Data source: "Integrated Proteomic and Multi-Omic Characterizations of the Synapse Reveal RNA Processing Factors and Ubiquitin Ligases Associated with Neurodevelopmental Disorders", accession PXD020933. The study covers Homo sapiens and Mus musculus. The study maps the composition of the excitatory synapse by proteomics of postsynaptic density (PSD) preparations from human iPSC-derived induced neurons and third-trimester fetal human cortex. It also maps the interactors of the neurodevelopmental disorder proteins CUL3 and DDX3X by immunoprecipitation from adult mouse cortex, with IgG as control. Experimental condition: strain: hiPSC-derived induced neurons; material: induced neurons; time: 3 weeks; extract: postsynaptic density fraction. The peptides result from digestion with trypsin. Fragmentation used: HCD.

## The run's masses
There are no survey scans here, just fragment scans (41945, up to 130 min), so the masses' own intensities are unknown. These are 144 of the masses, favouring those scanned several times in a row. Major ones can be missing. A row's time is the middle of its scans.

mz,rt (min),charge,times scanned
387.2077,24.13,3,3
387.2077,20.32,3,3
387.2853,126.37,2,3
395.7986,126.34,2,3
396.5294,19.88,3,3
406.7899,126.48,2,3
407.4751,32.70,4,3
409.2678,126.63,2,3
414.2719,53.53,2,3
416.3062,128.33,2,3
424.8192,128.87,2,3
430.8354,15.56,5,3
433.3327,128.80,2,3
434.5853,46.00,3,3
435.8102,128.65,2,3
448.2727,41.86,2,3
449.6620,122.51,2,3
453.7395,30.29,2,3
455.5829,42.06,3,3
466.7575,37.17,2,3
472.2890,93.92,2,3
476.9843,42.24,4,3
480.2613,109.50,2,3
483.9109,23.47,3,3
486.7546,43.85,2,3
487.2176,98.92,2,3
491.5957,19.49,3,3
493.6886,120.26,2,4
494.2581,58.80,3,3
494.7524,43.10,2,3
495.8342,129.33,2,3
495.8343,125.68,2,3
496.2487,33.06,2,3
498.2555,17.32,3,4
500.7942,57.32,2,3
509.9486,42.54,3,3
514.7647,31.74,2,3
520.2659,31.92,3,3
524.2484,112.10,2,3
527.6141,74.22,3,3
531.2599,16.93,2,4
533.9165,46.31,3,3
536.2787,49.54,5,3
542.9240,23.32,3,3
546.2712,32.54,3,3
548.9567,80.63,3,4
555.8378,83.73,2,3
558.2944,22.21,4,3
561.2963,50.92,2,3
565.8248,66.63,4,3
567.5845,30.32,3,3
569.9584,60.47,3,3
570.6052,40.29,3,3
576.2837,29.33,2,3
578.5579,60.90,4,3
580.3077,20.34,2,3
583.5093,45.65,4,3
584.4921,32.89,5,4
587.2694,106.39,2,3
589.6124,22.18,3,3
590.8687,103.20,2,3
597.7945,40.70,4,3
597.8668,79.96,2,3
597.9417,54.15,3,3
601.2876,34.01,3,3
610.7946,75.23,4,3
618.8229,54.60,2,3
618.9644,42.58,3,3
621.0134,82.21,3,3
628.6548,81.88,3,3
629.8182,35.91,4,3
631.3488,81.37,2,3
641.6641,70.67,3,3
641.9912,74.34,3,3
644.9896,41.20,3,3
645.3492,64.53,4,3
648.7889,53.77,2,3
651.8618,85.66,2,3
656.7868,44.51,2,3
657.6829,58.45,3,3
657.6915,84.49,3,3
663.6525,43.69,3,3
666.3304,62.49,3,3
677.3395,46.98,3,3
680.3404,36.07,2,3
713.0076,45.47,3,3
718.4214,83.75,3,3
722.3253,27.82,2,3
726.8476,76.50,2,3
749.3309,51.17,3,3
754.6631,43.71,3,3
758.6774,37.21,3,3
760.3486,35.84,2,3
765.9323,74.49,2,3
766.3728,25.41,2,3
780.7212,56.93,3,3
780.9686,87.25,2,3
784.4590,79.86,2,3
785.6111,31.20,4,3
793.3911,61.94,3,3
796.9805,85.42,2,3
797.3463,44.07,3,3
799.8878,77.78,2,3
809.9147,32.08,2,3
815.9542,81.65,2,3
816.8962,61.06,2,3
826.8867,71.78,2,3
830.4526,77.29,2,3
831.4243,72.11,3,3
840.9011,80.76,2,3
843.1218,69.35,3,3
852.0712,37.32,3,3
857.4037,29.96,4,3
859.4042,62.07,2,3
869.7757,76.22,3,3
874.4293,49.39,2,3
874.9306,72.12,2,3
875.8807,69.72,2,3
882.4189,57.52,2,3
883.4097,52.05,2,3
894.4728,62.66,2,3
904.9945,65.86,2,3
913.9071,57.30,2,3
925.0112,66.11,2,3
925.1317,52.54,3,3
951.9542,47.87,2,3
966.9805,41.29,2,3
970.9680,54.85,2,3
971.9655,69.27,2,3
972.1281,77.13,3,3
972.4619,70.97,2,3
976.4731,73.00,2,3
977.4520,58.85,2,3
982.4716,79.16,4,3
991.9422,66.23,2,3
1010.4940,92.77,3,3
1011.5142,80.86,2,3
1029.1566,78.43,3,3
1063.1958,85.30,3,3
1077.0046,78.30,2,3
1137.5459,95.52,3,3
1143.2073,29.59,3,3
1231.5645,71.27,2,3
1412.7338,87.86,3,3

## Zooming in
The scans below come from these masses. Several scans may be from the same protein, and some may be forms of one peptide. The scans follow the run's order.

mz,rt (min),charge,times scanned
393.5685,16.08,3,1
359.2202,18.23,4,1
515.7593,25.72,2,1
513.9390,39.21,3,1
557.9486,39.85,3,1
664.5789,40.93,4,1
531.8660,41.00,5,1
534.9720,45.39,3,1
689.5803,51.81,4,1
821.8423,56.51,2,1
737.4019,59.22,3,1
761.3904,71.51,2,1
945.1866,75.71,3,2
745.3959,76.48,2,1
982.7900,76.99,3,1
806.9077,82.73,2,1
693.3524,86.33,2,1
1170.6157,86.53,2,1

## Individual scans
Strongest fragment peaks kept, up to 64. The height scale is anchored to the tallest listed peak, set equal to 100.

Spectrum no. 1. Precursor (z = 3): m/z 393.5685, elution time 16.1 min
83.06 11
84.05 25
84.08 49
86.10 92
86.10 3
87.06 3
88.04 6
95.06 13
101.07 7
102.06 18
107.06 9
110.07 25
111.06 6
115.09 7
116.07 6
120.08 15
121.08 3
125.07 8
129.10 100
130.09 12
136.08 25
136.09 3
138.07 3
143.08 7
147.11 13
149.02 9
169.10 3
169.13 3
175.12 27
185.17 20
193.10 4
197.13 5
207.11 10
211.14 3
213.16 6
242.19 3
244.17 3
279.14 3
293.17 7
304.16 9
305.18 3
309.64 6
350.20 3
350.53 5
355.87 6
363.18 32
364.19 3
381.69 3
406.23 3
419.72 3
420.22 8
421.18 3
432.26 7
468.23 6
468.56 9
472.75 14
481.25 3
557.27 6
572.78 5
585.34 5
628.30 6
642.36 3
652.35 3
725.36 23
Putative peptide: IKVLPAHDASK
Match confidence: 0.99
Fragment assignments: imm. K-NH3 = 84.08 | imm. L/I = 86.10 | imm. D = 88.04 | imm. H = 110.07 | y_1-H2O = 129.10 | y_1-NH3 = 130.09 | y_1 = 147.11 | b_2 = 242.19 | y_5(2+) = 279.14 | y_3 = 305.18 | y_10(3+) = 355.87 | y_7(2+) = 363.18 | y_8(2+) = 419.72 | internal-PAHD = 421.18 | y_5 = 557.27 | y_6 = 628.30 | y_7 = 725.36

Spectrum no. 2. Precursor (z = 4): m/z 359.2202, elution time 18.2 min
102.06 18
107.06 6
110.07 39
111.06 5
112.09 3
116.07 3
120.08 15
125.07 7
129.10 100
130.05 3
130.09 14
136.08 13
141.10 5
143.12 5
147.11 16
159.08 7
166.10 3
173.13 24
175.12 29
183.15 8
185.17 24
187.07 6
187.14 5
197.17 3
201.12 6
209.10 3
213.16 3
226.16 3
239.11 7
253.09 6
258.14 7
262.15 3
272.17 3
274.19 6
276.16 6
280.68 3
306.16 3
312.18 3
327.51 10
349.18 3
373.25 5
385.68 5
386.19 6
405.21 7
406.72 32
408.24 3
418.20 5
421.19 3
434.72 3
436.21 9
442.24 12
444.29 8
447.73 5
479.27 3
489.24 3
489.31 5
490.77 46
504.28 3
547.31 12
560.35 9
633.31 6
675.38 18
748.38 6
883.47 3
Compared with scan 1, this peptide measures about 255.17 Da heavier. Moved by the same mass, divided by the ion's charge: scan 1's y_3 to 560.35 (y_5 here), y_5(2+) to 406.72 (y_7(2+) here), y_6 to 883.47 (y_8 here), y_7(2+) to 490.77 (y_9(2+) here), y_8(2+) to 547.31 (y_10(2+) here).
Putative peptide: IKVLPAHDASKVR
Match confidence: 0.98
Fragment assignments: imm. H = 110.07 | imm. R-NH3 = 112.09 | y_1 = 175.12 | y_2 = 274.19 | y_5(2+) = 280.68 | internal-PAH = 306.16 | y_9(3+) = 327.51 | y_7(2+) = 406.72 | internal-PAHD = 421.19 | y_8(2+) = 442.24 | y_4 = 489.31 | y_9(2+) = 490.77 | y_10(2+) = 547.31 | y_5 = 560.35 | y_6 = 675.38 | y_8 = 883.47

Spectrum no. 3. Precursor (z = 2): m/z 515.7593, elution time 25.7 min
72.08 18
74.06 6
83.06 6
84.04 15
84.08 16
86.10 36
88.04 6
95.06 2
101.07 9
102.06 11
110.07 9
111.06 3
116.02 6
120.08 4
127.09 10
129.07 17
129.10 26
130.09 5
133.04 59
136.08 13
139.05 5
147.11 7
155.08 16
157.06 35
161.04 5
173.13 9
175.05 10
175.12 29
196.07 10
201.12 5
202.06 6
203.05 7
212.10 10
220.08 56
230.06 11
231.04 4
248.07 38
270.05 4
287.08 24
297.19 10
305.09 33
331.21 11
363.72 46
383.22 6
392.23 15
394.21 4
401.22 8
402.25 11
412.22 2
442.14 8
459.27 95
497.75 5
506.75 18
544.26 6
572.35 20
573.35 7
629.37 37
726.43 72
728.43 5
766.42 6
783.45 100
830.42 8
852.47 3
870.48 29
Putative peptide: C[+57.0215]SGPGLGAGVR
Match confidence: 0.99
Fragment assignments: imm. V = 72.08 | imm. L/I = 86.10 | internal-GA-CO = 101.07 | internal-GP-CO = 127.09 | internal-GA = 129.07 | a_1 = 133.04 | internal-GP = 155.08 | y_1 = 175.12 | internal-GPG = 212.10 | a_2 = 220.08 | b_2-H2O = 230.06 | b_2 = 248.07 | b_3-H2O = 287.08 | b_3 = 305.09 | y_3 = 331.21 | y_8(2+) = 363.72 | y_9(2+) = 392.23 | y_4 = 402.25 | y_5 = 459.27 | p-H2O(2+) = 506.75 | y_6 = 572.35 | y_7 = 629.37 | y_8 = 726.43 | y_9-NH3 = 766.42 | y_9 = 783.45 | y_10-H2O = 852.47 | y_10 = 870.48

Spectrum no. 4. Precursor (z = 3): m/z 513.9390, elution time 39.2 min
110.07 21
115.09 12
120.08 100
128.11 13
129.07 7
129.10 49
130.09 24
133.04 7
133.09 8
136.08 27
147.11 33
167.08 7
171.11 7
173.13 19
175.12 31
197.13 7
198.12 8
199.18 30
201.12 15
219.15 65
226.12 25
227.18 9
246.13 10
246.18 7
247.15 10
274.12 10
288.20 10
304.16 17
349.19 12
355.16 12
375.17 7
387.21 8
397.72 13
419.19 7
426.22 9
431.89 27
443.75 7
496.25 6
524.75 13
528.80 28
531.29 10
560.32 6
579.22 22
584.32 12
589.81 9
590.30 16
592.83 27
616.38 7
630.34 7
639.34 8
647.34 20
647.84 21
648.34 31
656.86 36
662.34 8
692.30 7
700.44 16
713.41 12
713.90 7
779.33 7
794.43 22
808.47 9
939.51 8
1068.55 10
Putative peptide: FVPQEMGPHTVAVK
Match confidence: 0.90
Fragment assignments: imm. H = 110.07 | imm. F = 120.08 | y_1-H2O = 129.10 | y_1-NH3 = 130.09 | y_1 = 147.11 | a_2 = 219.15 | y_2 = 246.18 | b_2 = 247.15 | internal-PQE = 355.16 | y_12(3+) = 431.89 | y_11-H2O(2+) = 589.81 | y_11-NH3(2+) = 590.30 | y_12(2+) = 647.34 | y_12(2+) 13C = 647.84 | y_12(2+) 13C2 = 648.34 | y_8 = 808.47 | y_9 = 939.51 | y_10 = 1068.55

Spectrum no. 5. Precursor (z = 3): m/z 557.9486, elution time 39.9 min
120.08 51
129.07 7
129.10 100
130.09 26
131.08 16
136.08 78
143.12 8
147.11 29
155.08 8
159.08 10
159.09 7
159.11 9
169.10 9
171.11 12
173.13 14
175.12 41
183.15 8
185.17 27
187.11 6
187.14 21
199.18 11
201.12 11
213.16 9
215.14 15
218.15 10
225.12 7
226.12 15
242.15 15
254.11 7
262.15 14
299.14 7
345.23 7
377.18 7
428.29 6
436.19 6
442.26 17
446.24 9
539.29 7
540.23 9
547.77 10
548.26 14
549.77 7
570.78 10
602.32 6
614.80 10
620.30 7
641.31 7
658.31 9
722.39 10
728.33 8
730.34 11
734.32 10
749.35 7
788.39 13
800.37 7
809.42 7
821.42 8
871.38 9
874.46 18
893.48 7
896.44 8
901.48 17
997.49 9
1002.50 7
Putative peptide: LVGSSPIFHGC[+57.0215]VNER
Match confidence: 0.90
Fragment assignments: imm. F = 120.08 | y_1 = 175.12 | a_2 = 185.17 | b_2 = 213.16 | y_7(2+) = 436.19 | y_10(2+) = 614.80 | y_11(2+) = 658.31 | y_13(2+) = 730.34 | y_6 = 734.32 | b_14(2+) = 749.35 | y_7 = 871.38

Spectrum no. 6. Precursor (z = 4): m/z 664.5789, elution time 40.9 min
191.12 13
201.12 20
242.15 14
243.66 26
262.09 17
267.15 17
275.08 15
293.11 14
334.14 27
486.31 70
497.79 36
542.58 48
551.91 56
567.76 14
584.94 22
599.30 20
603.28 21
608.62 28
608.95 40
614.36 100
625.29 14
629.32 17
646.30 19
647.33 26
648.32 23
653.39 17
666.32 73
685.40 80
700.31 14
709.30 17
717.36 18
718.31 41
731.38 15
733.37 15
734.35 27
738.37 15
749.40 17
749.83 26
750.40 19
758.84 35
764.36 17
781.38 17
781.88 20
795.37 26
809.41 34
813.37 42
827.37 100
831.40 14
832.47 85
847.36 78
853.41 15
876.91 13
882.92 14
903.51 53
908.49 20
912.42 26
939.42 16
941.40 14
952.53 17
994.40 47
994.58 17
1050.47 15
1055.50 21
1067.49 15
Putative peptide: C[+57.0215]TYRPAM[+15.9949]EGPHTVHVAFAGAPITR
Match confidence: 0.90
Fragment assignments: internal-TV = 201.12 | y_4(2+) = 243.66 | b_2 = 262.09 | y_4 = 486.31 | b_14(3+) = 551.91 | b_15(3+) = 584.94 | b_16(3+) = 608.62 | b_16(3+) 13C = 608.95 | y_6 = 614.36 | y_7 = 685.40 | b_12-H2O(2+) = 700.31 | b_12(2+) = 709.30 | b_13-H2O(2+) = 749.83 | b_13(2+) = 758.84 | b_14(2+) = 827.37 | y_8 = 832.47 | b_15(2+) = 876.91 | y_9 = 903.51 | b_16(2+) = 912.42

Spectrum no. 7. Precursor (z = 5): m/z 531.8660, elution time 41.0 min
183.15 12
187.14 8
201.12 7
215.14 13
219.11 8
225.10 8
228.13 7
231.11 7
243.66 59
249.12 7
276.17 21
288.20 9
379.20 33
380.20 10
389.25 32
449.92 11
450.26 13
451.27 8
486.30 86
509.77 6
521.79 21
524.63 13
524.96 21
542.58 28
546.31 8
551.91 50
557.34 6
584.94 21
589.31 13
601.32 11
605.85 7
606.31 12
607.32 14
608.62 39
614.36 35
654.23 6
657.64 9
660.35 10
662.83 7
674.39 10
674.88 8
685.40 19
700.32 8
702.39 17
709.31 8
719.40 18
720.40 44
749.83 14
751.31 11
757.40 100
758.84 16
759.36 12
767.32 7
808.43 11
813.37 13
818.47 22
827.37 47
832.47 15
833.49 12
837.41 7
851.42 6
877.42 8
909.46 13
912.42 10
The same neutral mass as scan 6, in a different charge state and at about the same time. The peaks in common include scan 6's b_15(3+), b_16(2+), b_16(3+), y_4, y_4(2+), y_6, y_7 and y_8.
Putative peptide: C[+57.0215]TYRPAM[+15.9949]EGPHTVHVAFAGAPITR
Match confidence: 0.90
Fragment assignments: internal-IT-CO = 187.14 | internal-TV = 201.12 | internal-IT = 215.14 | internal-AF = 219.11 | y_4(2+) = 243.66 | y_2 = 276.17 | y_3 = 389.25 | y_4 = 486.30 | b_14(3+) = 551.91 | y_5 = 557.34 | b_15(3+) = 584.94 | b_16(3+) = 608.62 | y_6 = 614.36 | b_17(3+) = 657.64 | y_7 = 685.40 | b_12(2+) = 709.31 | b_13-H2O(2+) = 749.83 | b_13(2+) = 758.84 | b_14(2+) = 827.37 | y_8 = 832.47 | b_16(2+) = 912.42
Probable second peptide in the scan: ELHINLIPNKQDR (3+), giving b_5 = 607.32 | y_5 = 660.35 | b_6 = 720.40 | y_6 = 757.40 | b_7 = 833.49

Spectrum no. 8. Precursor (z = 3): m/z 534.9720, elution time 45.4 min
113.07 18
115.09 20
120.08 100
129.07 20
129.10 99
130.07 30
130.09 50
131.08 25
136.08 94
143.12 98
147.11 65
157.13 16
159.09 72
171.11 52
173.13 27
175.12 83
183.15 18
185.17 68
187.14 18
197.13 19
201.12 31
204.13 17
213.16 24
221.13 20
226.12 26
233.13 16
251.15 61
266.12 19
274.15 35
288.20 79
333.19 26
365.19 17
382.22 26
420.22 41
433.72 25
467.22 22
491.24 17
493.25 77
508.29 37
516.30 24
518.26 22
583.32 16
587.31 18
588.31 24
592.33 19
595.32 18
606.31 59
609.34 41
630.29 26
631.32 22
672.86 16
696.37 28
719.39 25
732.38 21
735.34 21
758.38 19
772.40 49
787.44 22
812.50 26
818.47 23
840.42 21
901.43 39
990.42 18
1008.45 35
Putative peptide: VIPQHQLSISPDIR
Match confidence: 0.90
Fragment assignments: y_1 = 175.12 | a_2 = 185.17 | b_2 = 213.16 | y_2 = 288.20 | y_10(2+) = 583.32 | y_5 = 587.31 | b_11-NH3(2+) = 592.33 | y_7 = 787.44

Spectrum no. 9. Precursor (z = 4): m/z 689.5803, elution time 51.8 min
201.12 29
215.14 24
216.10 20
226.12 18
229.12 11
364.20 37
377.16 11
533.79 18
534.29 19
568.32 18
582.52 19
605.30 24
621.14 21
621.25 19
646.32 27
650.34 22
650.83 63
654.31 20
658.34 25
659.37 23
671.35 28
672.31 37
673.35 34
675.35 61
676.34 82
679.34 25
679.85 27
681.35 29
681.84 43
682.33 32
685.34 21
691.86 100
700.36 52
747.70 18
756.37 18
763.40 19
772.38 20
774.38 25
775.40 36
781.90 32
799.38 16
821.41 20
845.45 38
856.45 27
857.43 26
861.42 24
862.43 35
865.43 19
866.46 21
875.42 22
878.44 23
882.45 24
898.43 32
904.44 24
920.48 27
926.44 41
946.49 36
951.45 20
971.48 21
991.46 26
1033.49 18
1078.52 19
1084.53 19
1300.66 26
Putative peptide: [+26.0157]-VHTPSGAVEEC[+57.0215]YVSELDSDKHTIR
Match confidence: 0.35
Fragment assignments: internal-SGA = 216.10 | b_3 = 364.20 | y_9-H2O(2+) = 533.79 | y_9-H2O(2+) 13C = 534.29 | b_6 = 605.30 | y_11(2+) = 650.83 | b_7-H2O = 658.34 | b_7 = 676.34 | p-NH3(4+) = 685.34 | y_12-NH3(2+) = 691.86 | y_12(2+) = 700.36 | b_8 = 775.40 | y_13(2+) = 781.90 | y_7 = 856.45 | b_9 = 904.44 | y_15(2+) = 926.44 | y_8 = 971.48 | b_10 = 1033.49 | y_11 = 1300.66

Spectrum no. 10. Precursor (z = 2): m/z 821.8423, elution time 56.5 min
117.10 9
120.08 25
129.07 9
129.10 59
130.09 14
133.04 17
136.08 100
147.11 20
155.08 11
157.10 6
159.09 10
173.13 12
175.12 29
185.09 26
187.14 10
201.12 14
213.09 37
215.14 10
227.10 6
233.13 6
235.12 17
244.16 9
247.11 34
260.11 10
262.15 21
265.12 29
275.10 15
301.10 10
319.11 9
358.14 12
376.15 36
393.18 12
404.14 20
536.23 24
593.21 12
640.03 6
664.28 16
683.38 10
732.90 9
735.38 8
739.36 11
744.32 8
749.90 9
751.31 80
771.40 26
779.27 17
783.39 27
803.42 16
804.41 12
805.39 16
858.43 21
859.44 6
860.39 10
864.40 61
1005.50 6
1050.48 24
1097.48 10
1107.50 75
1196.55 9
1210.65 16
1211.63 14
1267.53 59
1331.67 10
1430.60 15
Putative peptide: DPYC[+57.0215]GWLSQGSC[+57.0215]GR
Match confidence: 0.99
Fragment assignments: imm. C(cam) = 133.04 | imm. Y = 136.08 | imm. W = 159.09 | internal-LS-CO = 173.13 | y_1 = 175.12 | a_2 = 185.09 | internal-LS = 201.12 | b_2 = 213.09 | b_3-H2O = 358.14 | b_3 = 376.15 | internal-C[+57.0215]GW = 404.14 | b_5 = 593.21 | y_6 = 664.28 | y_7 = 751.31 | y_8 = 864.40 | y_9 = 1050.48 | y_10 = 1107.50 | y_11 = 1267.53 | y_12 = 1430.60

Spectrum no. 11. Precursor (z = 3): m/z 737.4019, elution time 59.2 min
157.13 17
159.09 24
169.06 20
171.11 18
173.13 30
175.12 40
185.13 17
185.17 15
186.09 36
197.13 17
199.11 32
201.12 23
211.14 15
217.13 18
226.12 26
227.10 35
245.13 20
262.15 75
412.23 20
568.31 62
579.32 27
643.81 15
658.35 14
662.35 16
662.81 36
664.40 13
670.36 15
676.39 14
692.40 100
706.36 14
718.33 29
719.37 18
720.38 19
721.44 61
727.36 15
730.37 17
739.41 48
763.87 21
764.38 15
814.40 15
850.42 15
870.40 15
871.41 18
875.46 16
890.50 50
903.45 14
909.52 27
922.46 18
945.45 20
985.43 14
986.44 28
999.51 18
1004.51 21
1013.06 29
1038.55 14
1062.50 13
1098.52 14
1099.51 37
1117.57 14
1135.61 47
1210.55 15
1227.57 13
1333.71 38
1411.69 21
Putative peptide: GQPPELAALPTPESTPVLHQK
Match confidence: 0.90
Fragment assignments: b_2-NH3 = 169.06 | b_2 = 186.09 | y_3 = 412.23 | y_10(2+) = 568.31 | internal-PPELAA = 579.32 | y_12-H2O(2+) = 658.35 | y_6 = 721.44 | y_8 = 909.52 | y_19(2+) = 1013.06 | y_9 = 1038.55 | y_10 = 1135.61 | y_12 = 1333.71

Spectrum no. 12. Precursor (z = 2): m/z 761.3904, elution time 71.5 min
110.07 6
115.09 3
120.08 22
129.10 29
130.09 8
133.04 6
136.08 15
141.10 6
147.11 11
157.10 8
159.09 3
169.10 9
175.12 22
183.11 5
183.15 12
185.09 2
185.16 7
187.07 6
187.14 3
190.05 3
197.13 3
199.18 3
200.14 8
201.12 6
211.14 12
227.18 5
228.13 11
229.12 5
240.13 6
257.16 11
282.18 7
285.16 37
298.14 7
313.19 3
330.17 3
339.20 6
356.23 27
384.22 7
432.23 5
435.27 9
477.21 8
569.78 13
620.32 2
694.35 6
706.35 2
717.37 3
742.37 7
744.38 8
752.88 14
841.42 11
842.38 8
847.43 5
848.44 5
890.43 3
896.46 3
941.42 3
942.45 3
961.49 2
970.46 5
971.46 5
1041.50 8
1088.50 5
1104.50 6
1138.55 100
Putative peptide: GVAGVPAEFSIW[+31.9898]TR
Match confidence: 0.85
Fragment assignments: imm. F = 120.08 | a_2 = 129.10 | internal-PA-CO = 141.10 | b_2 = 157.10 | imm. W = 159.09 | internal-PA = 169.10 | y_1 = 175.12 | internal-SI-H2O = 183.11 | internal-VP = 197.13 | a_3 = 200.14 | internal-SI = 201.12 | b_3 = 228.13 | a_4 = 257.16 | b_4 = 285.16 | internal-PAE = 298.14 | a_5 = 356.23 | b_5 = 384.22 | y_3-NH3 = 477.21 | y_9(2+) = 569.78 | y_5 = 694.35 | p-NH3(2+) = 752.88 | y_6 = 841.42 | y_7 = 970.46 | y_7 13C = 971.46 | y_8 = 1041.50 | y_9 = 1138.55

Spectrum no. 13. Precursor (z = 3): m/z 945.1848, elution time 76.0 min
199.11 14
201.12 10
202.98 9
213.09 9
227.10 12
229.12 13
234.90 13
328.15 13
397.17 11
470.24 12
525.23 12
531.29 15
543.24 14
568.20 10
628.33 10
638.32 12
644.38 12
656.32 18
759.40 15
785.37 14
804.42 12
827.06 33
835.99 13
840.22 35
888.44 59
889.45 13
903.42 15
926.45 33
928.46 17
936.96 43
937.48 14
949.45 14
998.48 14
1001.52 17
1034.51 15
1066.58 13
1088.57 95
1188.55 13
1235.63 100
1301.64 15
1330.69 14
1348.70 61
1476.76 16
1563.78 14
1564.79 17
Putative peptide: not identified

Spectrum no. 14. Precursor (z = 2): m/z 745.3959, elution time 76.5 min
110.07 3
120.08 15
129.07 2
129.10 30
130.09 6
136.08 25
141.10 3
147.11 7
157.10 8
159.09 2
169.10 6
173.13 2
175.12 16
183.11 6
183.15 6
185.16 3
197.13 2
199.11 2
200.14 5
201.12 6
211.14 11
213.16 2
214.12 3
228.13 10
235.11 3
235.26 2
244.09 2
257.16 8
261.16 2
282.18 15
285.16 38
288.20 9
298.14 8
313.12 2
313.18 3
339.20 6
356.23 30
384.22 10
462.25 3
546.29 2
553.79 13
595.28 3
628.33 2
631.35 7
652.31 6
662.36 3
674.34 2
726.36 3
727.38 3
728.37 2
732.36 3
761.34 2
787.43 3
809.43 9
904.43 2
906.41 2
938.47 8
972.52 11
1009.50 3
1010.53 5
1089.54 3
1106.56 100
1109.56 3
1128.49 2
Compared with scan 12, this peptide measures about 31.99 Da lighter. The peaks in common include scan 12's b_2, b_3, b_4, b_5 and y_1. Moved by the same mass: scan 12's y_5 to 662.36, y_6 to 809.43, y_7 to 938.47, y_8 to 1009.50, y_9 to 1106.56.
Putative peptide: GVAGVPAEFSIWTR
Match confidence: 0.99
Fragment assignments: imm. F = 120.08 | internal-AG = 129.07 | a_2 = 129.10 | internal-PA-CO = 141.10 | b_2 = 157.10 | imm. W = 159.09 | internal-PA = 169.10 | internal-SI-CO = 173.13 | y_1 = 175.12 | internal-SI-H2O = 183.11 | internal-VP = 197.13 | a_3 = 200.14 | internal-SI = 201.12 | b_3 = 228.13 | internal-FS = 235.11 | a_4 = 257.16 | b_4 = 285.16 | internal-PAE = 298.14 | a_5 = 356.23 | b_5 = 384.22 | y_3 = 462.25 | y_9(2+) = 553.79 | y_5 = 662.36 | y_6 = 809.43 | y_7 = 938.47 | y_8 = 1009.50 | b_11-H2O = 1010.53 | y_9-NH3 = 1089.54 | y_9 = 1106.56

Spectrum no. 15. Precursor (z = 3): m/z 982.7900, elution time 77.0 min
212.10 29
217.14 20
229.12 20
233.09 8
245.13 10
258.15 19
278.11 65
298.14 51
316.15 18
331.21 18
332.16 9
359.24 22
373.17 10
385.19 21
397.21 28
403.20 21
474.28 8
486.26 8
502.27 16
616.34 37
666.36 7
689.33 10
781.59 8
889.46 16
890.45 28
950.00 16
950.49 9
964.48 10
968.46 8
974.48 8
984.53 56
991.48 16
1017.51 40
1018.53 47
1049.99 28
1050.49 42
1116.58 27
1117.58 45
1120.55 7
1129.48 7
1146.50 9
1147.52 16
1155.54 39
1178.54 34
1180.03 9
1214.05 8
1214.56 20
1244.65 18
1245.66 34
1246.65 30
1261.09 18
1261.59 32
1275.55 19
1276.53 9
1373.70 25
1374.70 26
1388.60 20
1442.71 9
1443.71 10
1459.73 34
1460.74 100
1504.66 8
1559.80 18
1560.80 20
Putative peptide: not identified

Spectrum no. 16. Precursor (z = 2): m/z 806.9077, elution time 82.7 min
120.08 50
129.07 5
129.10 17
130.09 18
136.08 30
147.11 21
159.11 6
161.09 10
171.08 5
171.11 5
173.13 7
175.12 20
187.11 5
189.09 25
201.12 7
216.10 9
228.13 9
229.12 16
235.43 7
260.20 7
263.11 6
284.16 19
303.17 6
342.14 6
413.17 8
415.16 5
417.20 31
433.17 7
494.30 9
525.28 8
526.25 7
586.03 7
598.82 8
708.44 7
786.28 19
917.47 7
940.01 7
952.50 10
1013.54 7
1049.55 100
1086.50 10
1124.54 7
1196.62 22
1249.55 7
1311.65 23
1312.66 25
Putative peptide: TSIDFPDETLSFIK
Match confidence: 0.99
Fragment assignments: imm. F = 120.08 | y_1-H2O = 129.10 | y_1-NH3 = 130.09 | y_1 = 147.11 | a_2 = 161.09 | b_2-H2O = 171.08 | internal-SI-CO = 173.13 | b_2 = 189.09 | internal-SI = 201.12 | internal-ID = 229.12 | y_2 = 260.20 | b_3-H2O = 284.16 | b_4 = 417.20 | y_4 = 494.30 | y_9(2+) = 525.28 | y_10(2+) = 598.82 | y_6 = 708.44 | y_8 = 952.50 | y_9 = 1049.55 | y_10 = 1196.62 | y_11 = 1311.65 | y_11 13C = 1312.66

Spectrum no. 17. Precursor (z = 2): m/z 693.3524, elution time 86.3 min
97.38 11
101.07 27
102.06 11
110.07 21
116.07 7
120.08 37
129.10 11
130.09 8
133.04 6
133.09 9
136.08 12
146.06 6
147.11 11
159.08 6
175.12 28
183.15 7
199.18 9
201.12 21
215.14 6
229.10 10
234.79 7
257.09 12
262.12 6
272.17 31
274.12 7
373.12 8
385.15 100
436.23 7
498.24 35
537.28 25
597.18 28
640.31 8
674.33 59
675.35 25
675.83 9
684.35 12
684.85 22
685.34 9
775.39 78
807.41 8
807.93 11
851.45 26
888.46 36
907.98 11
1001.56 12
Putative peptide: C[+39.9949]LQLLTHTFNR
Match confidence: 0.75
Fragment assignments: imm. Q = 101.07 | imm. H = 110.07 | imm. F = 120.08 | y_1 = 175.12 | internal-LT = 215.14 | a_2 = 229.10 | b_2 = 257.09 | internal-FN = 262.12 | b_3 = 385.15 | y_3 = 436.23 | b_4 = 498.24 | y_4 = 537.28 | y_5 = 674.33 | p-H2O(2+) = 684.35 | p-NH3(2+) = 684.85 | y_6 = 775.39 | y_7 = 888.46 | y_8 = 1001.56

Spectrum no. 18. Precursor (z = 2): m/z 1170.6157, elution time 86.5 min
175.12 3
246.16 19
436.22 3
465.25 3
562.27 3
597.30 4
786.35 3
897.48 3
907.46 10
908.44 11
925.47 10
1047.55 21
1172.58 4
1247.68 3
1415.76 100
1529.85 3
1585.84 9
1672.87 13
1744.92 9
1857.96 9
Putative peptide: ASGPGLNASGIPASLPVEFTIDAR
Match confidence: 0.90
Fragment assignments: y_1 = 175.12 | y_2 = 246.16 | b_6-H2O = 465.25 | b_7 = 597.30 | a_11 = 897.48 | b_11-H2O = 907.46 | b_11-NH3 = 908.44 | b_11 = 925.47 | y_9 = 1047.55 | y_11 = 1247.68 | y_13 = 1415.76 | y_15 = 1585.84 | y_16 = 1672.87 | y_18 = 1857.96

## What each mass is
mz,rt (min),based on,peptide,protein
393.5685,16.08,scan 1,IKVLPAHDASK,FLNC
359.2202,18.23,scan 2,IKVLPAHDASKVR,FLNC
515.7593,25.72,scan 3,C[+57.0215]SGPGLGAGVR,FLNC
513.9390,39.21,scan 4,FVPQEMGPHTVAVK,FLNC
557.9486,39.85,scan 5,LVGSSPIFHGC[+57.0215]VNER,KIF1B
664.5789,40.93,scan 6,C[+57.0215]TYRPAM[+15.9949]EGPHTVHVAFAGAPITR,FLNC
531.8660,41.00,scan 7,C[+57.0215]TYRPAM[+15.9949]EGPHTVHVAFAGAPITR,FLNC
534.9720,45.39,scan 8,VIPQHQLSISPDIR,ADCY9
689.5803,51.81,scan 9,[+26.0157]-VHTPSGAVEEC[+57.0215]YVSELDSDKHTIR (only a guess),"FLNC, if the peptide is right"
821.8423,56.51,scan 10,DPYC[+57.0215]GWLSQGSC[+57.0215]GR,SEMA6D
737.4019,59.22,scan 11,GQPPELAALPTPESTPVLHQK,SEMA6D
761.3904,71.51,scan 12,GVAGVPAEFSIW[+31.9898]TR,FLNC
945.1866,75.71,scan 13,not assigned,-
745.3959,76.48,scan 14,GVAGVPAEFSIWTR,FLNC
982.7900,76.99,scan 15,not assigned,-
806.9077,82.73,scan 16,TSIDFPDETLSFIK,SEMA6D
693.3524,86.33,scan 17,C[+39.9949]LQLLTHTFNR (uncertain),"KIF1B, if the peptide is right"
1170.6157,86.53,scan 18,ASGPGLNASGIPASLPVEFTIDAR,FLNC

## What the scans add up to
- Scans 1, 2, 3, 4, 6, 7, 12, 14 and 18: 7 peptides of Filamin-C (FLNC, Q14315). These scans cover residues 438-461, 1448-1458, 1531-1567, 2278-2291 and 2327-2340 of its 2725 residues. Scan 9 may belong here too.
- Scans 10, 11 and 16: 3 peptides of Semaphorin-6D (SEMA6D, Q8NFY4). These scans cover residues 381-394, 530-543 and 763-783 of its 1073 residues.